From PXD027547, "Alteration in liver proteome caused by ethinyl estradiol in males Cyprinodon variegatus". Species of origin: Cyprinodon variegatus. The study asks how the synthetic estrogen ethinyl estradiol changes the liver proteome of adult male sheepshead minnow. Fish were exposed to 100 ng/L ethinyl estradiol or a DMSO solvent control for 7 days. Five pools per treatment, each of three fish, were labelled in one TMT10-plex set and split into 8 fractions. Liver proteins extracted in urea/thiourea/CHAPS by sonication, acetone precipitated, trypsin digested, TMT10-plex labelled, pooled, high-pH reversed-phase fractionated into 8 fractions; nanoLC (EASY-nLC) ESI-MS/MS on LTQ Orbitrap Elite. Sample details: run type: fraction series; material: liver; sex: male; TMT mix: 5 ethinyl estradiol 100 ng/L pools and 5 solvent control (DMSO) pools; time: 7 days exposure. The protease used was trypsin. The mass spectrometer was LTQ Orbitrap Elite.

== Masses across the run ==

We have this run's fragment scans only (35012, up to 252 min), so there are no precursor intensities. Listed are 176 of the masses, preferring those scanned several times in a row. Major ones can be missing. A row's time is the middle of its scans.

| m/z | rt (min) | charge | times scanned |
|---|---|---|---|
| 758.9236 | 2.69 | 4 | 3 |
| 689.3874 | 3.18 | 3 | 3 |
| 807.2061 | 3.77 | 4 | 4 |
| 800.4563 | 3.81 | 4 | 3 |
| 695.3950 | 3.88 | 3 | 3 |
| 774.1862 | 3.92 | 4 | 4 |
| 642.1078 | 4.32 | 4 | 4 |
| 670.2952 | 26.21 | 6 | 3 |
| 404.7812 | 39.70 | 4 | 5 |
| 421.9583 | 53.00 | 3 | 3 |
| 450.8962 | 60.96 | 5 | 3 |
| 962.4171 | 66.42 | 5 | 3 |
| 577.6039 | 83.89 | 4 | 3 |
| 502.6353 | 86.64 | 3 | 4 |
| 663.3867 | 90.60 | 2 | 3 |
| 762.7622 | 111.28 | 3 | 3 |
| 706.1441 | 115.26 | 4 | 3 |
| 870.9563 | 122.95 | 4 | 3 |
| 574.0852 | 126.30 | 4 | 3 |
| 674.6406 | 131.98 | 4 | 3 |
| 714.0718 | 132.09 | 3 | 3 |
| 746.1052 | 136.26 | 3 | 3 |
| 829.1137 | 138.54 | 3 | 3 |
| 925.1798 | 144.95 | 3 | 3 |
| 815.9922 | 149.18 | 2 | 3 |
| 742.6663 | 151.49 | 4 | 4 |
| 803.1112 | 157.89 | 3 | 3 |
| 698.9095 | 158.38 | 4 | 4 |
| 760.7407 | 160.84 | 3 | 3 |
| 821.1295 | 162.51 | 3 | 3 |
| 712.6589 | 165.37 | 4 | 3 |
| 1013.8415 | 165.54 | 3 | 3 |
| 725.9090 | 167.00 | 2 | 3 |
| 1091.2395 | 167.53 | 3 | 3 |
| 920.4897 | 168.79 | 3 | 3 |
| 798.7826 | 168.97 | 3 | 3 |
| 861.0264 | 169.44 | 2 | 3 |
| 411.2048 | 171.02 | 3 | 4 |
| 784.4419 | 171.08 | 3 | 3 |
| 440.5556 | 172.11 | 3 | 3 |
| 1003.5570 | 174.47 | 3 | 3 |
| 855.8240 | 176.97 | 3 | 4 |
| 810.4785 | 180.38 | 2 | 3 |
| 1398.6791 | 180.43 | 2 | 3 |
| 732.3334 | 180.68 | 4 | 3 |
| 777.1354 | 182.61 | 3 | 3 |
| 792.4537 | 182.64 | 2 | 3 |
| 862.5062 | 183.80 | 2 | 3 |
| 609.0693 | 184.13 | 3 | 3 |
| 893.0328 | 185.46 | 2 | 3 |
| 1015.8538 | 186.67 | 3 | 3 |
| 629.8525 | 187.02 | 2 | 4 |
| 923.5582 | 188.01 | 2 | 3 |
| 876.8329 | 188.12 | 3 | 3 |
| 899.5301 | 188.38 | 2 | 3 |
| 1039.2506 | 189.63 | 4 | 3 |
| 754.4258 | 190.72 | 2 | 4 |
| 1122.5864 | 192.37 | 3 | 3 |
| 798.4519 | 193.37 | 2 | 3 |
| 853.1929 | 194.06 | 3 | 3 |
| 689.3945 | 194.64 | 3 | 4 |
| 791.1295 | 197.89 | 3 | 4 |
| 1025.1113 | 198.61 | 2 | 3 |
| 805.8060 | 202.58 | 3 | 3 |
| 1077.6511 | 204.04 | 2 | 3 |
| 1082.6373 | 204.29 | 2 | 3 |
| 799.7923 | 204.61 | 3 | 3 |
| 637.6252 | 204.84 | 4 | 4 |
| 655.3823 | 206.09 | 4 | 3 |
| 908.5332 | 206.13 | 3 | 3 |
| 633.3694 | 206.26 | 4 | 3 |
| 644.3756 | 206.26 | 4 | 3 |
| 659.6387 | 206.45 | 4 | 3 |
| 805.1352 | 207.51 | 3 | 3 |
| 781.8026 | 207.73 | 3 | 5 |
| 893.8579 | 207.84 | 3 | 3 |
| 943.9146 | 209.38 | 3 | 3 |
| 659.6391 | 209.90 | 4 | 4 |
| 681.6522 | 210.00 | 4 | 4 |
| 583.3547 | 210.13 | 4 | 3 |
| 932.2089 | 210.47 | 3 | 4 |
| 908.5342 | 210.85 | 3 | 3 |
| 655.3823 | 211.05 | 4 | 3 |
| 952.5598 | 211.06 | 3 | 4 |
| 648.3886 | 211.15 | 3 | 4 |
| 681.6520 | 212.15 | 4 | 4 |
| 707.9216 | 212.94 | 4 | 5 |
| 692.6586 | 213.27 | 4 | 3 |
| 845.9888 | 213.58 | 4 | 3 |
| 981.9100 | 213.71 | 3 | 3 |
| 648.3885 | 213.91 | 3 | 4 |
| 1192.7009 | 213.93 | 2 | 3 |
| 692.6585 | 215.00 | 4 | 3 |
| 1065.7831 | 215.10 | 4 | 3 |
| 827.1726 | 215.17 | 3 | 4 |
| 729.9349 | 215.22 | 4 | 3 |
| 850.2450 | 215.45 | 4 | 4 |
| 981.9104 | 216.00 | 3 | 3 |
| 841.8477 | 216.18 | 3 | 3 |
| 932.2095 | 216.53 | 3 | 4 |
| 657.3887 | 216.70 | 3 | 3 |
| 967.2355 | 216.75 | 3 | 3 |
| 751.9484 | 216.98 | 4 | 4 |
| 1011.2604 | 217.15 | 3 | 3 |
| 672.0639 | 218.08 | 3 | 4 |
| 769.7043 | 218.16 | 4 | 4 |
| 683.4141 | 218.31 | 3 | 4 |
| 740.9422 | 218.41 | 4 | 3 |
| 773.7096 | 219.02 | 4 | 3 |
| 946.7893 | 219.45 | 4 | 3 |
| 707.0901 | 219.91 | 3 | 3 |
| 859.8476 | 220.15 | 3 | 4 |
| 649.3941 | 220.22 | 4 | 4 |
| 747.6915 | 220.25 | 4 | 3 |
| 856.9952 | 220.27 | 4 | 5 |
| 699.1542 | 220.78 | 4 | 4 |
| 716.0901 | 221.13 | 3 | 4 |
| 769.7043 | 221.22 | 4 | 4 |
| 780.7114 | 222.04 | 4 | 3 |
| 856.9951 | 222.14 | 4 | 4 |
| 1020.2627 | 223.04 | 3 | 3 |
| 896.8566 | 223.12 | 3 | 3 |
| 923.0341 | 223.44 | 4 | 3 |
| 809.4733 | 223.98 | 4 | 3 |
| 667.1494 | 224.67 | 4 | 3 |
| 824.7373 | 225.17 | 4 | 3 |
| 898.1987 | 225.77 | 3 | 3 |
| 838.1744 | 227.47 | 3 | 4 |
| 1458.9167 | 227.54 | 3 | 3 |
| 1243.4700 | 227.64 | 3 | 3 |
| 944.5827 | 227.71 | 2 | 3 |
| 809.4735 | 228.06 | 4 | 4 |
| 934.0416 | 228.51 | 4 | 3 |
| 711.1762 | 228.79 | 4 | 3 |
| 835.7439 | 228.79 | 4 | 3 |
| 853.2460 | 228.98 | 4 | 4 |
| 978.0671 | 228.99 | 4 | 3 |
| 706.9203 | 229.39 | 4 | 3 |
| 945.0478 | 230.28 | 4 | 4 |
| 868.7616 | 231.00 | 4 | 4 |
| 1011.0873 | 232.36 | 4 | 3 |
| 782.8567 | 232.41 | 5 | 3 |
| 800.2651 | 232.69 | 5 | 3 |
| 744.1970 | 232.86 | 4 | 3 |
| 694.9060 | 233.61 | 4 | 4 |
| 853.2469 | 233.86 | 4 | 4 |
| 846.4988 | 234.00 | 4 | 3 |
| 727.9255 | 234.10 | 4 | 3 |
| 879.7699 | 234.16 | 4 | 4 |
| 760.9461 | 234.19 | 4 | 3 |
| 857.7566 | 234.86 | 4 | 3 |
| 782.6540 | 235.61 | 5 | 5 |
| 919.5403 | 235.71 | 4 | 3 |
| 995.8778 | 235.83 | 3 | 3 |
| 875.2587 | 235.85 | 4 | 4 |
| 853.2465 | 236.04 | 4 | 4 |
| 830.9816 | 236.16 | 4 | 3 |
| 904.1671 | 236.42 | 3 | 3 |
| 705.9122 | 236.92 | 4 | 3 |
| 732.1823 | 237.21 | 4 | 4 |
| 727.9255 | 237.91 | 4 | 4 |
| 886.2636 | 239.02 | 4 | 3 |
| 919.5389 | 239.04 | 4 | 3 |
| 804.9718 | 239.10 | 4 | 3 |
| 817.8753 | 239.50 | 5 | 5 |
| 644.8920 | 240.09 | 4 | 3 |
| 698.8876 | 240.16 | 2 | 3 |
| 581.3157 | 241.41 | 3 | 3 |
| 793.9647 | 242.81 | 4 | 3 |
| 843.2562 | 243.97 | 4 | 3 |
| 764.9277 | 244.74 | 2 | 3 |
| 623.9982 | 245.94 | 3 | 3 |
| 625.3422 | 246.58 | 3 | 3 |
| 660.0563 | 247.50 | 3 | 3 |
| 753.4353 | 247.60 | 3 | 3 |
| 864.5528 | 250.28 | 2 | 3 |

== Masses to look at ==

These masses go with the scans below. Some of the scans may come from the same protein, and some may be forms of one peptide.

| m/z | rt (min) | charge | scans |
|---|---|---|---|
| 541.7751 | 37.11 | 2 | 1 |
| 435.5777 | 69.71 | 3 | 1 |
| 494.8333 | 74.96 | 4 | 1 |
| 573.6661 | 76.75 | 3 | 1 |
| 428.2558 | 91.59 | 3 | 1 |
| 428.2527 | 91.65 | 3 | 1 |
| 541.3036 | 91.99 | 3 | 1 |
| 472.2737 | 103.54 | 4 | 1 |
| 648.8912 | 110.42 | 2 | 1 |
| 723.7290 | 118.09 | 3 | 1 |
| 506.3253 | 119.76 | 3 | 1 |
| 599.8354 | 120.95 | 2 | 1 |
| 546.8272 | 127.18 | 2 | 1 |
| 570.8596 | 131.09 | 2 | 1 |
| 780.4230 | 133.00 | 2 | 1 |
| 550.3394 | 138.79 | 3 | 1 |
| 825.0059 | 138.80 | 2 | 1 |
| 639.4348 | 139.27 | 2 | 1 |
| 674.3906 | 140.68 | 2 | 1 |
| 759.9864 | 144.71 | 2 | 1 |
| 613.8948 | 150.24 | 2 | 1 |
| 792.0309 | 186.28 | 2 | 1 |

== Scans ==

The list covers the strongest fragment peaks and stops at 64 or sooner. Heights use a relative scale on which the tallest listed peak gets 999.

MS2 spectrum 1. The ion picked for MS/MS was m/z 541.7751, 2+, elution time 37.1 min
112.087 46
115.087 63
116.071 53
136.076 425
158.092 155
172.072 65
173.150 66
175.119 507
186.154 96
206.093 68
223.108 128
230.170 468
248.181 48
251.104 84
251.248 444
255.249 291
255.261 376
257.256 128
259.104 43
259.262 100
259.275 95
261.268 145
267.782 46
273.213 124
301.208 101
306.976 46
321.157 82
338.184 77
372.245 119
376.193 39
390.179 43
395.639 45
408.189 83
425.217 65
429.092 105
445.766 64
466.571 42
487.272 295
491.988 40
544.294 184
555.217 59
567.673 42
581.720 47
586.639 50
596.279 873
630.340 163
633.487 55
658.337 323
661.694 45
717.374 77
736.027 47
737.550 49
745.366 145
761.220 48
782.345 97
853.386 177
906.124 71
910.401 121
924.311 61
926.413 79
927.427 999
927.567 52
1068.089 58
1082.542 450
Rank 1: [+229.1629]-AADGNSYR
Estimated confidence: confident, 99%
Explained peaks: y5 596.279, y1 175.119, cleaved tag 230.170, precursor 1082.542, imm(Y) 136.076, b5 658.337, b3 487.272, b4 544.294, a5 630.340, y1-NH3 158.092, b6 745.366, a1 273.213, b2 372.245, b1 301.208, y7 782.345, y3-NH3 408.189, y2-NH3 321.157, y2 338.184, a6 717.374, y3 425.217, imm(R-NH3) 112.087, internal-GNS 259.104

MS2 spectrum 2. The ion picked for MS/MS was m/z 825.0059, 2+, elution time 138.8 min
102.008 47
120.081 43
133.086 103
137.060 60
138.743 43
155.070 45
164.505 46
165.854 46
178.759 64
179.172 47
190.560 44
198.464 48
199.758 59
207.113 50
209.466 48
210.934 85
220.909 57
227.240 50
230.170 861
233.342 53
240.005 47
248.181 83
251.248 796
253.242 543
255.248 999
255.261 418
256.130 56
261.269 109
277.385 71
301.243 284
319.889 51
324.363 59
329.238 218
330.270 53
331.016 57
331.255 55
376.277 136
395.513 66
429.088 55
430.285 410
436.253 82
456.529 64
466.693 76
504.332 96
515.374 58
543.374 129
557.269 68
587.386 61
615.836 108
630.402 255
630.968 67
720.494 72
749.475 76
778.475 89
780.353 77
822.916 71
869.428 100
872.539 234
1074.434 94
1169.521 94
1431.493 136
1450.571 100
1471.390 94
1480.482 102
Rank 1: [+229.1629]-VTLSFPSALQK[+229.1629]
Estimated confidence: confident, 99%
Explained peaks: cleaved tag 230.170, b2 430.285, a1 301.243, b4 630.402, y6 872.539, b1 329.238, y1 376.277, b3 543.374, y2 504.332, a3 515.374, internal-PSA 256.130, imm(F) 120.081

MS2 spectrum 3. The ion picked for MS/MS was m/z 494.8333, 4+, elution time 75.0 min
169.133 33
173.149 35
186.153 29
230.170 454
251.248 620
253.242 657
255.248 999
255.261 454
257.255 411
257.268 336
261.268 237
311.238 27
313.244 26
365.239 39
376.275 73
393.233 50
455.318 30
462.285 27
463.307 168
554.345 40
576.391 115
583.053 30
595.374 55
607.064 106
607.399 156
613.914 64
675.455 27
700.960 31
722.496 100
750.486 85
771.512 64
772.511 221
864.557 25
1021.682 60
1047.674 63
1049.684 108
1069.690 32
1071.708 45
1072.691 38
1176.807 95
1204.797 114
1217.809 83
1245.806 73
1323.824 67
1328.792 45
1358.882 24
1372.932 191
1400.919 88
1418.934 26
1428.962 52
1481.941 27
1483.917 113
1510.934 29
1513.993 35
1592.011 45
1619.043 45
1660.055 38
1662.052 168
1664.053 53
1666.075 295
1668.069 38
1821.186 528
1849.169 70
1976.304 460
Rank 1: [+229.1629]-YK[+229.1629]PK[+229.1629]PVISK[+229.1629]
Estimated confidence: fairly confident, 90%
Explained peaks: precursor 1976.304, cleaved tag 230.170, y5 772.511, a6 1372.932, y2 463.307, y3 576.391, b4 1204.797, a2 722.496, a4 1176.807, b6 1400.919, b2 750.486, y1 376.275, y7^2 613.914, b1 393.233, a1 365.239, b7 1513.993, b6^2 700.960, y4 675.455

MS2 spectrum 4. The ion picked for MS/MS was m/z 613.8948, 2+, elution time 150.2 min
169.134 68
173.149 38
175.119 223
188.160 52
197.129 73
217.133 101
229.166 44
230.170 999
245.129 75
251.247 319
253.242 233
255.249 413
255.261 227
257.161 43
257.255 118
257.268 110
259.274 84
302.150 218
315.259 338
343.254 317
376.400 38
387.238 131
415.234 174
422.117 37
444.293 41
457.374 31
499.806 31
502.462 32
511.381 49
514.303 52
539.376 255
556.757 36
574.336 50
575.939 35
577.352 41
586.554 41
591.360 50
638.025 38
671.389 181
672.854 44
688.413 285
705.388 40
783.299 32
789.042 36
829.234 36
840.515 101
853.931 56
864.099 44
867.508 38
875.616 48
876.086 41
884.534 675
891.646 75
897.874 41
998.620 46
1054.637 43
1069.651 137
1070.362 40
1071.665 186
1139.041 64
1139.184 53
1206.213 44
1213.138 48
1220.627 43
Rank 1: [+229.1629]-LPVPFGLVR
Estimated confidence: confident, 99%
Explained peaks: cleaved tag 230.170, y8 884.534, a1 315.259, b1 343.254, y6 688.413, b3 539.376, y1 175.119, internal-PFG 302.150, y6-NH3 671.389, internal-PFGL 415.234, b6 840.515, internal-PFGLV 514.303, y5-NH3 574.336, y5 591.360, a3 511.381, y2-NH3 257.161, y4 444.293, y8-NH3 867.508

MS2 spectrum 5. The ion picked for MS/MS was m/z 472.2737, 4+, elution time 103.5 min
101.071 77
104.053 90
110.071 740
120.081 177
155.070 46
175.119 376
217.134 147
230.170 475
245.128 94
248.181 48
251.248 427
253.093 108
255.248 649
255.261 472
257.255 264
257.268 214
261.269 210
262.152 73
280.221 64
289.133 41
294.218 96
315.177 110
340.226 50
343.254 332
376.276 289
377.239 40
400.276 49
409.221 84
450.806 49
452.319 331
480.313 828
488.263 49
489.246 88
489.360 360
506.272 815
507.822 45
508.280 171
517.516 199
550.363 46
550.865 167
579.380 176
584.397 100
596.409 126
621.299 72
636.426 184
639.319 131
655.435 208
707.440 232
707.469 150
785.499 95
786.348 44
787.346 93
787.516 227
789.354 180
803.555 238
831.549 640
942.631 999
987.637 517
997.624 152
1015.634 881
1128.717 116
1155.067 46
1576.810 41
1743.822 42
Rank 1: [+229.1629]-K[+229.1629]PFPSLHDPFSR
Estimated confidence: confident, 99%
Explained peaks: b5 1015.634, y4 506.272, imm(H) 110.071, b3 831.549, a5 987.637, cleaved tag 230.170, y1 175.119, a3 803.555, imm(F) 120.081, b5-H2O 997.624, b6 1128.717, b1^2 294.218, y2-NH3 245.128, y4-NH3 489.246, y3 409.221, y2 262.152, y5 621.299, y4-H2O 488.263

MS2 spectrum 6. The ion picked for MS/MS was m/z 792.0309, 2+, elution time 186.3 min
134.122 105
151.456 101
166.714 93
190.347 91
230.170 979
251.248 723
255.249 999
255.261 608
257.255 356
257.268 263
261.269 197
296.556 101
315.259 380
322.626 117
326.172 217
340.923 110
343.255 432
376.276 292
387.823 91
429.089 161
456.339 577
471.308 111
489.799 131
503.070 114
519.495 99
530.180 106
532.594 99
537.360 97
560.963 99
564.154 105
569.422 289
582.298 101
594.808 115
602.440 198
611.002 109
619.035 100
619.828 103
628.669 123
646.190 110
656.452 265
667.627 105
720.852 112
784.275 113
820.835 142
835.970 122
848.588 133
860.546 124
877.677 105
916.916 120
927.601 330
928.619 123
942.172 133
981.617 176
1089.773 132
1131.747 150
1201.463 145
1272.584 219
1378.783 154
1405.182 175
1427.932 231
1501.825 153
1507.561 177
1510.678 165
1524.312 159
Rank 1: [+229.1629]-ILLSPLDILK[+229.1629]
Estimated confidence: confident, 98%
Explained peaks: cleaved tag 230.170, b2 456.339, b1 343.255, a1 315.259, y6 927.601, y1 376.276, b3 569.422, b4 656.452, internal-PLD 326.172, y3 602.440, b7 981.617, b6-H2O 848.588

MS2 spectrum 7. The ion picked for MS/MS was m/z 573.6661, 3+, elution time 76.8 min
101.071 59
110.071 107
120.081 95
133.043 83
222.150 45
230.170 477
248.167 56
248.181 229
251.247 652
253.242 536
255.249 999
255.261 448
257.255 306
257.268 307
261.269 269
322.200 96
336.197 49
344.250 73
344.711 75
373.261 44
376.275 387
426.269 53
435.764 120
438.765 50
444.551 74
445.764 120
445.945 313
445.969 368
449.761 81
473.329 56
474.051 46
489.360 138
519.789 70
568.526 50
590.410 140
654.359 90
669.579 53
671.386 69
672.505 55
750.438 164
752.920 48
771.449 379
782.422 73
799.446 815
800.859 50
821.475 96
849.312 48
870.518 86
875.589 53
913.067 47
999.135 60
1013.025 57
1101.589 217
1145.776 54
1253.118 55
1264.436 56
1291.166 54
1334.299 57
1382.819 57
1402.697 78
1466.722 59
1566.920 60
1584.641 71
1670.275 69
Rank 1: [+229.1629]-RGPMQVAC[+57.0215]TIK[+229.1629]
Estimated confidence: confident, 99%
Explained peaks: b5 799.446, cleaved tag 230.170, y1 376.275, a5 771.449, y4 750.438, y3 590.410, y2 489.360, y5 821.475, b4-NH3 654.359, imm(C(cam)) 133.043, b6^2 449.761, b5-NH3 782.422, b4 671.386, imm(Q) 101.071, b2-NH3 426.269, b4^2 336.197, b2^2 222.150

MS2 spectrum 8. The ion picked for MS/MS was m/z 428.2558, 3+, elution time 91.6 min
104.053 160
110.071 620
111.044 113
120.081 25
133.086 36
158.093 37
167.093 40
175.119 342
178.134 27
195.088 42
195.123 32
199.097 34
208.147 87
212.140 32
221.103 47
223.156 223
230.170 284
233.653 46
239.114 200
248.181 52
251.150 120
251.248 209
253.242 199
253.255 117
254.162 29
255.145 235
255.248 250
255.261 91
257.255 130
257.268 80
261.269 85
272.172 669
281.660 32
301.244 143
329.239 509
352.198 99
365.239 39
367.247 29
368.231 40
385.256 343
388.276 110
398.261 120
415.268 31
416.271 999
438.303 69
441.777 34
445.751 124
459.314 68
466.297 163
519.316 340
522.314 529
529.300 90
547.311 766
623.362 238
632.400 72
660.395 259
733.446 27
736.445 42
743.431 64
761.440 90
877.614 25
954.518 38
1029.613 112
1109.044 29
Rank 1: [+229.1629]-VSMLTHIPR
Estimated confidence: confident, 99%
Explained peaks: b2 416.271, b3 547.311, y2 272.172, imm(H) 110.071, y4 522.314, b1 329.239, y3 385.256, y1 175.119, a3 519.316, cleaved tag 230.170, b4 660.395, y5 623.362, y2-NH3 255.145, internal-HI-CO 223.156, internal-TH 239.114, imm(M) 104.053, a1 301.244, internal-HI 251.150, b2-H2O 398.261, a2 388.276, internal-LTH 352.198, b3-H2O 529.300, b5 761.440, a4 632.400, b5-H2O 743.431, internal-TH-H2O 221.103, y6 736.445, y3-NH3 368.231, y8 954.518, y1-NH3 158.093, y2-H2O 254.162, y3-H2O 367.247, a5 733.446

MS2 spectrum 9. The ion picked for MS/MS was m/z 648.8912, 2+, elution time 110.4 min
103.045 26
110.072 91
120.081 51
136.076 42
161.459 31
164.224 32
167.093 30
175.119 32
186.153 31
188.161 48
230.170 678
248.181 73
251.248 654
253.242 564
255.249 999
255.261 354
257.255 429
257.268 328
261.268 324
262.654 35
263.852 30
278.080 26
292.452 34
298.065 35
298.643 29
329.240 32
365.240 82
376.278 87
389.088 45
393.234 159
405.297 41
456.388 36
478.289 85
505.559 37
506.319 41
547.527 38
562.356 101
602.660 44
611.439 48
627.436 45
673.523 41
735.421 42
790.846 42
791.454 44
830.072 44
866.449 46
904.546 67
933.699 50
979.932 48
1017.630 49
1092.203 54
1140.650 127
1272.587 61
Rank 1: [+229.1629]-YITGAWK[+229.1629]
Estimated confidence: fairly confident, 90%
Explained peaks: cleaved tag 230.170, b1 393.234, y2 562.356, y1 376.278, a1 365.240, y6 904.546, b5 735.421, imm(Y) 136.076, b2 506.319

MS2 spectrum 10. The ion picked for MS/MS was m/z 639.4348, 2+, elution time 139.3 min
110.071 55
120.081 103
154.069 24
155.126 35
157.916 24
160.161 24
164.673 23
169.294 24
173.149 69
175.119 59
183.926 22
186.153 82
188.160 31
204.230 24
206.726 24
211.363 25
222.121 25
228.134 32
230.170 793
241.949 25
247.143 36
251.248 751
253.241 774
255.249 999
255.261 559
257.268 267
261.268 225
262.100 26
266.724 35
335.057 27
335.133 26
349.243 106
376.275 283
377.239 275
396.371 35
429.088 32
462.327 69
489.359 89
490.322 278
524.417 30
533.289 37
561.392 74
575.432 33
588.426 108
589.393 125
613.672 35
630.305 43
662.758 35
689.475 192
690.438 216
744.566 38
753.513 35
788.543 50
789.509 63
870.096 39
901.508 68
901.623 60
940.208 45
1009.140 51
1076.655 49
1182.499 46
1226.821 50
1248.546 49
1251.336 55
Rank 1: [+229.1629]-FLVTVIK[+229.1629]
Estimated confidence: confident, 99%
Explained peaks: cleaved tag 230.170, y1 376.275, b2 490.322, b1 377.239, b4 690.438, y4 689.475, b3 589.393, y3 588.426, a1 349.243, imm(F) 120.081, y2 489.359, a3 561.392, a2 462.327, b5 789.509, y6 901.623, y5 788.543

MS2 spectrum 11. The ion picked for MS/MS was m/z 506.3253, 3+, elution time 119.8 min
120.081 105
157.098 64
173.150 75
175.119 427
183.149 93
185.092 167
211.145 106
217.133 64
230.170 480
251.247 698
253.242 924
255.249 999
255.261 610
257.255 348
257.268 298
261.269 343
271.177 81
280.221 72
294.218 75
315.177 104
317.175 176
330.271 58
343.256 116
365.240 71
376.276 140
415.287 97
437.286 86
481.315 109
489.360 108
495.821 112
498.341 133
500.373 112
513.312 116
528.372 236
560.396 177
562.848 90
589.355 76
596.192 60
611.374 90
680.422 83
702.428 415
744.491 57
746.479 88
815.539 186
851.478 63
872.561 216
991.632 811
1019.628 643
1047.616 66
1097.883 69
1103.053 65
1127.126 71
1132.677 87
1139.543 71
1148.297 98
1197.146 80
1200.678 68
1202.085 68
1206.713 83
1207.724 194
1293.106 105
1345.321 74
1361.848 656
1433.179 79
Rank 1: [+229.1629]-K[+229.1629]LDGFPLLR
Estimated confidence: leaning, 70%
Explained peaks: a5 991.632, b5 1019.628, cleaved tag 230.170, y1 175.119, y6 702.428, b4 872.561, b3 815.539, y4 498.341, y4-NH3 481.315, imm(F) 120.081, y2-NH3 271.177, b1^2 294.218

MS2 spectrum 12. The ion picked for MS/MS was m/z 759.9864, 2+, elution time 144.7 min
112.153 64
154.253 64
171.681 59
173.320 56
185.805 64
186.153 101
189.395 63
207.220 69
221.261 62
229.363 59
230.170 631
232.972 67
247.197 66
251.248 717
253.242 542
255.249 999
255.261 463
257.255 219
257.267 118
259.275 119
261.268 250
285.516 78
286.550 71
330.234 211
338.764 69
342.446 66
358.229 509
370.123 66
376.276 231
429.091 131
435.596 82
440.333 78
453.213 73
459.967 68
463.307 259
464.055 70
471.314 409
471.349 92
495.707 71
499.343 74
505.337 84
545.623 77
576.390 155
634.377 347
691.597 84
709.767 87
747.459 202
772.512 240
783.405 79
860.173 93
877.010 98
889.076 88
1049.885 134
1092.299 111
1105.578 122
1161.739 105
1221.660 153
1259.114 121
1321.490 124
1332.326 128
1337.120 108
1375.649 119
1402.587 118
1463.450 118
Rank 1: [+229.1629]-QLYLPVLSK[+229.1629]
Estimated confidence: confident, 99%
Explained peaks: cleaved tag 230.170, b1 358.229, b2 471.314, b3 634.377, y2 463.307, y5 772.512, y1 376.276, a1 330.234, b4 747.459, y3 576.390, y8 1161.739

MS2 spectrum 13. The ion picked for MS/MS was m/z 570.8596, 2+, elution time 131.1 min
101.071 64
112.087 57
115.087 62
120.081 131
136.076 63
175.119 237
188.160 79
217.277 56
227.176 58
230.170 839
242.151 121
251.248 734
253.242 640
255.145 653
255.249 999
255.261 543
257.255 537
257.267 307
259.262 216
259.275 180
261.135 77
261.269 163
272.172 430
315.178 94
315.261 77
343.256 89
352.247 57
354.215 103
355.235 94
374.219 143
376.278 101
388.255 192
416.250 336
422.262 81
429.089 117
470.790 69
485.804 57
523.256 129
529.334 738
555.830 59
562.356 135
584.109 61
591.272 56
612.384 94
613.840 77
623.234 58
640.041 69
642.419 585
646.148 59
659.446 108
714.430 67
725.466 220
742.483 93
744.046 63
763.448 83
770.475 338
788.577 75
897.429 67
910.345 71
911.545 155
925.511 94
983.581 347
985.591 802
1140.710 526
Rank 1: [+229.1629]-WLIQVPR
Estimated confidence: confident, 99%
Explained peaks: cleaved tag 230.170, b2 529.334, y2-NH3 255.145, b3 642.419, precursor 1140.710, y2 272.172, b4 770.475, b1 416.250, y1 175.119, y6 725.466, a1 388.255, y3-NH3 354.215, internal-LIQ 355.235, y5 612.384, a4 742.483, imm(Q) 101.071, imm(R-NH3) 112.087

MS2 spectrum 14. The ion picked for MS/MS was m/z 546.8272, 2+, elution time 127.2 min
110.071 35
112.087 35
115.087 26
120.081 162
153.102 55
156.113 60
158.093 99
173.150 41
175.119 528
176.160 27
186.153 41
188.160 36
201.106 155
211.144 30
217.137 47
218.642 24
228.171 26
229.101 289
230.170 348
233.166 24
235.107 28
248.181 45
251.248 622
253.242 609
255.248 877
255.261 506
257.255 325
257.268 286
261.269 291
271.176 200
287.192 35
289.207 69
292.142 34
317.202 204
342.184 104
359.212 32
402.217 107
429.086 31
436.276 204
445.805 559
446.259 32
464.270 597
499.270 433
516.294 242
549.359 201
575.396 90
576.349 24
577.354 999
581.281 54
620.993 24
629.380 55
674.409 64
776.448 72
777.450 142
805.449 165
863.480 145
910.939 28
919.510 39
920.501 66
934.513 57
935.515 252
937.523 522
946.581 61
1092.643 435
Rank 1: [+229.1629]-SFLPMIR
Estimated confidence: fairly confident, 95%
Explained peaks: b3 577.354, b2 464.270, y1 175.119, precursor 1092.643, y4-NH3 499.270, cleaved tag 230.170, y4 516.294, a2 436.276, b1 317.202, a3 549.359, y2-NH3 271.176, b5 805.449, imm(F) 120.081, a5 777.450, y3-NH3 402.217, internal-LPM 342.184, y1-NH3 158.093, y6 776.448, a1 289.207, b4 674.409, y5 629.380, imm(R-NH3) 112.087, b2-H2O 446.259

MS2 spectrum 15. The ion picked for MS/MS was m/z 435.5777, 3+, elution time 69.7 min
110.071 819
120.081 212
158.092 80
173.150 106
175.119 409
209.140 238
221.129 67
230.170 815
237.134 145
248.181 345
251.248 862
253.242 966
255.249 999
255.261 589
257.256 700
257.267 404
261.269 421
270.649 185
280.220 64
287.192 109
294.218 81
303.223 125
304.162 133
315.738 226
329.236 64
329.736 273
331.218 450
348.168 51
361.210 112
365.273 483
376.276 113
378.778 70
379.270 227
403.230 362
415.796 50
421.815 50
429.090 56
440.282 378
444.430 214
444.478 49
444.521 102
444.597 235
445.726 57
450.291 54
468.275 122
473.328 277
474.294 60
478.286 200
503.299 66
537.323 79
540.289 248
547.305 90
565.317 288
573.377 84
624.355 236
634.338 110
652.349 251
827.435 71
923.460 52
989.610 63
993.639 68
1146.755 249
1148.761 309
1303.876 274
Rank 1: [+229.1629]-TFSSLHVER
Estimated confidence: confident, 99%
Explained peaks: imm(H) 110.071, cleaved tag 230.170, b1 331.218, y1 175.119, y3 403.230, b3 565.317, b4 652.349, y4 540.289, a4 624.355, imm(F) 120.081, b2 478.286, y4^2 270.649, y2 304.162, a1 303.223, b4-H2O 634.338, b3-H2O 547.305, y1-NH3 158.092, a3 537.323, y7 827.435, a2 450.291

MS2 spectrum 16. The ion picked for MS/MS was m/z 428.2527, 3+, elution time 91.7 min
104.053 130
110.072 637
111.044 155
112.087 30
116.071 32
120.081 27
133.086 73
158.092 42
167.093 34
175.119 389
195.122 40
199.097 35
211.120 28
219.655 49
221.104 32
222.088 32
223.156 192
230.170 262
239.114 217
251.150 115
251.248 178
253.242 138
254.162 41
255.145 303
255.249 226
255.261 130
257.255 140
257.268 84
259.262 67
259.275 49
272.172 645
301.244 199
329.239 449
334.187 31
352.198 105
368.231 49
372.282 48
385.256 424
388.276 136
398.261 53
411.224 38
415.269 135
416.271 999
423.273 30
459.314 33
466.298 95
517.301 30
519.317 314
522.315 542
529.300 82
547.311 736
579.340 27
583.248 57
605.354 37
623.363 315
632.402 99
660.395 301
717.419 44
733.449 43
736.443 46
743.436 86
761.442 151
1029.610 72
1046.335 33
Same precursor as scan 8 and at about the same time. Shared peaks include scan 8's b4, b5, y1, y2, y3, y4, y5 and y6.
Rank 1: [+229.1629]-VSMLTHIPR
Estimated confidence: fairly confident, 90%
Explained peaks: b2 416.271, b3 547.311, y2 272.172, imm(H) 110.072, y4 522.315, b1 329.239, y3 385.256, y1 175.119, y5 623.363, a3 519.317, y2-NH3 255.145, b4 660.395, cleaved tag 230.170, internal-TH 239.114, a1 301.244, internal-HI-CO 223.156, b5 761.442, a2 388.276, imm(M) 104.053, internal-HI 251.150, internal-LTH 352.198, a4 632.402, b5-H2O 743.436, b3-H2O 529.300, b2-H2O 398.261, y3-NH3 368.231, y6 736.443, a5 733.449, y1-NH3 158.092, y2-H2O 254.162, y5-H2O 605.354, internal-TH-H2O 221.104, internal-LTH-H2O 334.187, imm(R-NH3) 112.087, internal-TH-CO 211.120

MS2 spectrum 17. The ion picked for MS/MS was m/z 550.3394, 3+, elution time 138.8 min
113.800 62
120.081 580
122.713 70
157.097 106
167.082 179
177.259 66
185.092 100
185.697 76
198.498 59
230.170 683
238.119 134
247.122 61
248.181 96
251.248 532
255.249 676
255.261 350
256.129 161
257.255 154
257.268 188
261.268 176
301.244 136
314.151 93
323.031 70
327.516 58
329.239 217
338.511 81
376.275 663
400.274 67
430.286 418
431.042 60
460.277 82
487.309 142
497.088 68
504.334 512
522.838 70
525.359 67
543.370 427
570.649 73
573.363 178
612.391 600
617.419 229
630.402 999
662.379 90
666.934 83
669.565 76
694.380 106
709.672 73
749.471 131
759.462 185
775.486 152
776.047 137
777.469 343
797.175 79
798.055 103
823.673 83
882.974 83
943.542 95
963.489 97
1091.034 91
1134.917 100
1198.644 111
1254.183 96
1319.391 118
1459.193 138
The same neutral mass as scan 2, at another charge and at about the same time. The peaks in common include scan 2's b1, b2, b3, b4, y1 and y2.
Rank 1: [+229.1629]-VTLSFPSALQK[+229.1629]
Estimated confidence: confident, 99%
Explained peaks: b4 630.402, cleaved tag 230.170, y1 376.275, b4-H2O 612.391, imm(F) 120.081, y2 504.334, b3 543.370, b2 430.286, b5 777.469, y3 617.419, b1 329.239, b5-H2O 759.462, internal-PS-H2O 167.082, internal-PSA 256.129, y5 775.486, y2-NH3 487.309, a1 301.244, internal-PSA-H2O 238.119, a5 749.471, internal-PS-CO 157.097, internal-PS 185.092, b7-H2O 943.542, b3-H2O 525.359

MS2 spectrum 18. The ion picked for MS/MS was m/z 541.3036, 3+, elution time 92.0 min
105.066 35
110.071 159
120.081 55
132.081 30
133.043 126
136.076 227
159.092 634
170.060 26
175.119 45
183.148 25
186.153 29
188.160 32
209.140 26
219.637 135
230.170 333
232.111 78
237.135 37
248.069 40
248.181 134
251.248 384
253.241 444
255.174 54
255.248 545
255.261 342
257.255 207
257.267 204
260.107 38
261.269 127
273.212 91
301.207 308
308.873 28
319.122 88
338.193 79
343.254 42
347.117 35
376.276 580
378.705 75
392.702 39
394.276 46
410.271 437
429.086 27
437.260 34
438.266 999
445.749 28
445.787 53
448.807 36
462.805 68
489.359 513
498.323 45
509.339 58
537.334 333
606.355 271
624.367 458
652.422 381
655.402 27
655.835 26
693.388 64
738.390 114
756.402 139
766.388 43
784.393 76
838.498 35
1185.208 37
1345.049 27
Rank 1: [+229.1629]-AHVSC[+57.0215]WYIK[+229.1629]
Estimated confidence: confident, 99%
Explained peaks: b2 438.266, imm(W) 159.092, y1 376.276, y2 489.359, b4 624.367, a2 410.271, y3 652.422, cleaved tag 230.170, b3 537.334, b1 301.207, b4-H2O 606.355, imm(Y) 136.076, imm(H) 110.071, a5 756.402, b2^2 219.637, imm(C(cam)) 133.043, a1 273.212, internal-C[+57.0215]W-CO 319.122, b5 784.393, a3 509.339, b5-H2O 766.388, internal-SC[+57.0215] 248.069, b5^2 392.702, internal-HV 237.135, y4 838.498, internal-C[+57.0215]W 347.117, internal-HV-CO 209.140

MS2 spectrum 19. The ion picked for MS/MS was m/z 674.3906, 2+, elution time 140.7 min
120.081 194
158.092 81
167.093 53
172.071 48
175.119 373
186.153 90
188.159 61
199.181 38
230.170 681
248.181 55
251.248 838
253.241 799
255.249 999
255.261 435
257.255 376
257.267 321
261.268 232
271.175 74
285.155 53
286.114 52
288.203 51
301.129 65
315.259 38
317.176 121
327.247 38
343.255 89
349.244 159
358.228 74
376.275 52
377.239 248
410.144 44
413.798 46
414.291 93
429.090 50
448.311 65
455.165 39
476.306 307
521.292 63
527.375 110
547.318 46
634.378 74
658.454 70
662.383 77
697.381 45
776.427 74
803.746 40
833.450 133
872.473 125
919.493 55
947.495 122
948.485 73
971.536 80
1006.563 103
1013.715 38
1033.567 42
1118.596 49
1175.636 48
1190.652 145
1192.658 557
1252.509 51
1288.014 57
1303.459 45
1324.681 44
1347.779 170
Rank 1: [+229.1629]-FVWNGNLLR
Estimated confidence: confident, 99%
Explained peaks: cleaved tag 230.170, y1 175.119, b2 476.306, b1 377.239, imm(F) 120.081, precursor 1347.779, a1 349.244, b5 833.450, y7 872.473, b6 947.495, y1-NH3 158.092, y8 971.536, b3 662.383, b4 776.427, y2-NH3 271.175, a2 448.311, a6 919.493, internal-GNL 285.155, internal-NGN 286.114, y2 288.203

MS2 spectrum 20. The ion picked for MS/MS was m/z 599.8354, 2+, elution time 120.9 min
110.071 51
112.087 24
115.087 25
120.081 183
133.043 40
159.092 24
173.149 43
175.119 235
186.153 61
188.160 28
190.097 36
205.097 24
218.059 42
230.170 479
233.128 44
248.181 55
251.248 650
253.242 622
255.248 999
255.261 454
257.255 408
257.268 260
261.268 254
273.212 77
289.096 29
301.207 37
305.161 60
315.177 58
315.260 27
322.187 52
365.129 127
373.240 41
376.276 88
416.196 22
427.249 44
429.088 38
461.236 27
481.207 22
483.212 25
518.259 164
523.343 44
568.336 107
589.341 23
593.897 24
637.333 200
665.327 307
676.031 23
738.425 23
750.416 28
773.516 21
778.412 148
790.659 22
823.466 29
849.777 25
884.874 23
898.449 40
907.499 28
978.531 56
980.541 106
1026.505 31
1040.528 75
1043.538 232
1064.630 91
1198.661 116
Rank 1: [+229.1629]-AC[+57.0215]GFIVFR
Estimated confidence: confident, 99%
Explained peaks: cleaved tag 230.170, b4 665.327, y1 175.119, a4 637.333, imm(F) 120.081, b3 518.259, b5 778.412, precursor 1198.661, a1 273.212, y2-NH3 305.161, y2 322.187, imm(C(cam)) 133.043, b1 301.207, a5 750.416, b2 461.236, imm(R-NH3) 112.087, y6 738.425

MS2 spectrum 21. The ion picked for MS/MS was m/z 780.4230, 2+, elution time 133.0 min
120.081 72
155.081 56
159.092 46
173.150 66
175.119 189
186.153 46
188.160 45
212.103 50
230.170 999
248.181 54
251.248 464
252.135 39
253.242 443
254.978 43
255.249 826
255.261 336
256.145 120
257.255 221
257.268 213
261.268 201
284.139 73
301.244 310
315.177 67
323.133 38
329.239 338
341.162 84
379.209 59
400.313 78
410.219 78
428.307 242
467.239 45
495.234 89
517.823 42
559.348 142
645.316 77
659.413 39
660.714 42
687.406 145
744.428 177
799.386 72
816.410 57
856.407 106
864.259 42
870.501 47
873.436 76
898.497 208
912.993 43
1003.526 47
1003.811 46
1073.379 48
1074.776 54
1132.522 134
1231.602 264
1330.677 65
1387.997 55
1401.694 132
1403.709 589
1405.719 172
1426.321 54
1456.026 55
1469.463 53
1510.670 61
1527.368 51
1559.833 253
Rank 1: [+229.1629]-VVMQGPGPWGFR
Estimated confidence: confident, 99%
Explained peaks: cleaved tag 230.170, b1 329.239, a1 301.244, y11 1231.602, precursor 1559.833, b2 428.307, b7 898.497, y1 175.119, b5 744.428, b4 687.406, b3 559.348, y8-NH3 856.407, internal-PGPWG 495.234, internal-GPW 341.162, a2 400.313, y5-NH3 645.316, y8 873.436, y7-NH3 799.386, imm(F) 120.081, y3 379.209, y7 816.410, internal-GPG 212.103, a7 870.501, imm(W) 159.092, internal-PGP 252.135, a4 659.413

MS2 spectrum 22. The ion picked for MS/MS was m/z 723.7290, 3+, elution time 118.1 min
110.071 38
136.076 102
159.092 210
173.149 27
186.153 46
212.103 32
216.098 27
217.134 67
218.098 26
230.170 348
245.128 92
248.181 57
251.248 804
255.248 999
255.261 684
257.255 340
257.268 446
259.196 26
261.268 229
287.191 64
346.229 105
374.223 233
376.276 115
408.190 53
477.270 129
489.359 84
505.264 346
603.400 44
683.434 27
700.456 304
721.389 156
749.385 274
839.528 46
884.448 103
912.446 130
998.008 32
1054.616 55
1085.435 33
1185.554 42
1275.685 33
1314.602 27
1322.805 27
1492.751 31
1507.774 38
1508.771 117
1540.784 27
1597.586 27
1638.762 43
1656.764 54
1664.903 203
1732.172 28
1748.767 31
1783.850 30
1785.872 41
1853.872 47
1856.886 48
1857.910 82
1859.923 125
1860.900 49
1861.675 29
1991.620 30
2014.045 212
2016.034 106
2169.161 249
Rank 1: [+229.1629]-GSMPFYWSQRPNLK[+229.1629]
Estimated confidence: confident, 99%
Explained peaks: cleaved tag 230.170, b3 505.264, y4 700.456, b5 749.385, precursor 2169.161, b2 374.223, imm(W) 159.092, y11 1664.903, a5 721.389, b6 912.446, a3 477.270, y1 376.276, a2 346.229, a6 884.448, imm(Y) 136.076, y2 489.359, b1 287.191, y7-NH3 1054.616, internal-PFY 408.190, y5-NH3 839.528, y3 603.400, b8 1185.554, y4-NH3 683.434, a1 259.196

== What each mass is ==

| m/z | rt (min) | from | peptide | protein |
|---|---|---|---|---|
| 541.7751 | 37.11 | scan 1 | [+229.1629]-AADGNSYR | NADH dehydrogenase [ubiquinone] 1 alpha subcomplex subunit 10, mitochondrial (A0A3Q2E5M2) |
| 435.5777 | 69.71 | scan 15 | [+229.1629]-TFSSLHVER | Dolichyl-phosphate beta-glucosyltransferase (A0A3Q2DZY3) |
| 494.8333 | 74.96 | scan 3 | [+229.1629]-YK[+229.1629]PK[+229.1629]PVISK[+229.1629] | SAC1 like phosphatidylinositide phosphatase a (A0A3Q2D9R6) |
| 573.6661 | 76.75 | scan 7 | [+229.1629]-RGPMQVAC[+57.0215]TIK[+229.1629] | NADPH:adrenodoxin oxidoreductase, mitochondrial (A0A3Q2E0K1) |
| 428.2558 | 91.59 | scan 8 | [+229.1629]-VSMLTHIPR | NADH dehydrogenase [ubiquinone] 1 alpha subcomplex subunit 10, mitochondrial (A0A3Q2E5M2) |
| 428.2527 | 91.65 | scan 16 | [+229.1629]-VSMLTHIPR | NADH dehydrogenase [ubiquinone] 1 alpha subcomplex subunit 10, mitochondrial (A0A3Q2E5M2) |
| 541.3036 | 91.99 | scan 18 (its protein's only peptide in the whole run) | [+229.1629]-AHVSC[+57.0215]WYIK[+229.1629] | Protein NATD1 (A0A3Q2G7Z1) (rests on one peptide) |
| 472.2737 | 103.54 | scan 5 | [+229.1629]-K[+229.1629]PFPSLHDPFSR | Dolichyl-phosphate beta-glucosyltransferase (A0A3Q2DZY3) |
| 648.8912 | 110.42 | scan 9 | [+229.1629]-YITGAWK[+229.1629] | Dolichyl-phosphate beta-glucosyltransferase (A0A3Q2DZY3) |
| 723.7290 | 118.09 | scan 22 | [+229.1629]-GSMPFYWSQRPNLK[+229.1629] | SAC1 like phosphatidylinositide phosphatase a (A0A3Q2D9R6) |
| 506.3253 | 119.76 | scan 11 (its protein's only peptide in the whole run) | [+229.1629]-K[+229.1629]LDGFPLLR (uncertain) | Small nuclear ribonucleoprotein polypeptide A' (A0A3Q2GNI2), if the peptide is right (rests on one peptide) |
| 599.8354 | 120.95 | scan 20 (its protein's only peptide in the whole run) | [+229.1629]-AC[+57.0215]GFIVFR | Bis(5'-nucleosyl)-tetraphosphatase [asymmetrical] (A0A3Q2G0R0) (rests on one peptide) |
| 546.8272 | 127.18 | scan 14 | [+229.1629]-SFLPMIR | NADH dehydrogenase [ubiquinone] 1 alpha subcomplex subunit 10, mitochondrial (A0A3Q2E5M2) |
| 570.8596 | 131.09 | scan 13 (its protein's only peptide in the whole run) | [+229.1629]-WLIQVPR | AMP deaminase (A0A3Q2DQ73) (rests on one peptide) |
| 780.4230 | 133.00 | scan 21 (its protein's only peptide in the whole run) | [+229.1629]-VVMQGPGPWGFR | PDZ and LIM domain 1 (elfin) (A0A3Q2DS03) (rests on one peptide) |
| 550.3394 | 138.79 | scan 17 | [+229.1629]-VTLSFPSALQK[+229.1629] | Aminopeptidase (A0A3Q2E5U5) |
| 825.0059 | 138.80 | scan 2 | [+229.1629]-VTLSFPSALQK[+229.1629] | Aminopeptidase (A0A3Q2E5U5) |
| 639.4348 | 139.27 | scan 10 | [+229.1629]-FLVTVIK[+229.1629] | Exportin-1 (A0A3Q2GM18) |
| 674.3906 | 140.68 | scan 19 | [+229.1629]-FVWNGNLLR | SAC1 like phosphatidylinositide phosphatase a (A0A3Q2D9R6) |
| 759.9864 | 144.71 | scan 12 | [+229.1629]-QLYLPVLSK[+229.1629] | Exportin-1 (A0A3Q2GM18) |
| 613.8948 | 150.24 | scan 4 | [+229.1629]-LPVPFGLVR | NADPH:adrenodoxin oxidoreductase, mitochondrial (A0A3Q2E0K1) |
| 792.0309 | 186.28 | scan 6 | [+229.1629]-ILLSPLDILK[+229.1629] | NADPH:adrenodoxin oxidoreductase, mitochondrial (A0A3Q2E0K1) |

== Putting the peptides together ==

- Scans 1, 8, 14 and 16: 3 peptides of NADH dehydrogenase [ubiquinone] 1 alpha subcomplex subunit 10, mitochondrial (A0A3Q2E5M2). These scans cover residues 123-130, 244-250 and 304-312 of its 355 residues.
- Scans 3, 19 and 22: 3 peptides of SAC1 like phosphatidylinositide phosphatase a (A0A3Q2D9R6). These scans cover residues 63-71 and 155-177 of its 286 residues.
- Scans 4, 6 and 7: 3 peptides of NADPH:adrenodoxin oxidoreductase, mitochondrial (A0A3Q2E0K1). These scans cover residues 76-84, 199-208 and 234-244 of its 497 residues.
- Scans 5, 9 and 15: 3 peptides of Dolichyl-phosphate beta-glucosyltransferase (A0A3Q2DZY3). These scans cover residues 52-63, 247-255 and 308-314 of its 322 residues.
- Scans 10 and 12: 2 peptides of Exportin-1 (A0A3Q2GM18). These scans cover residues 407-415 and 516-522 of its 1071 residues.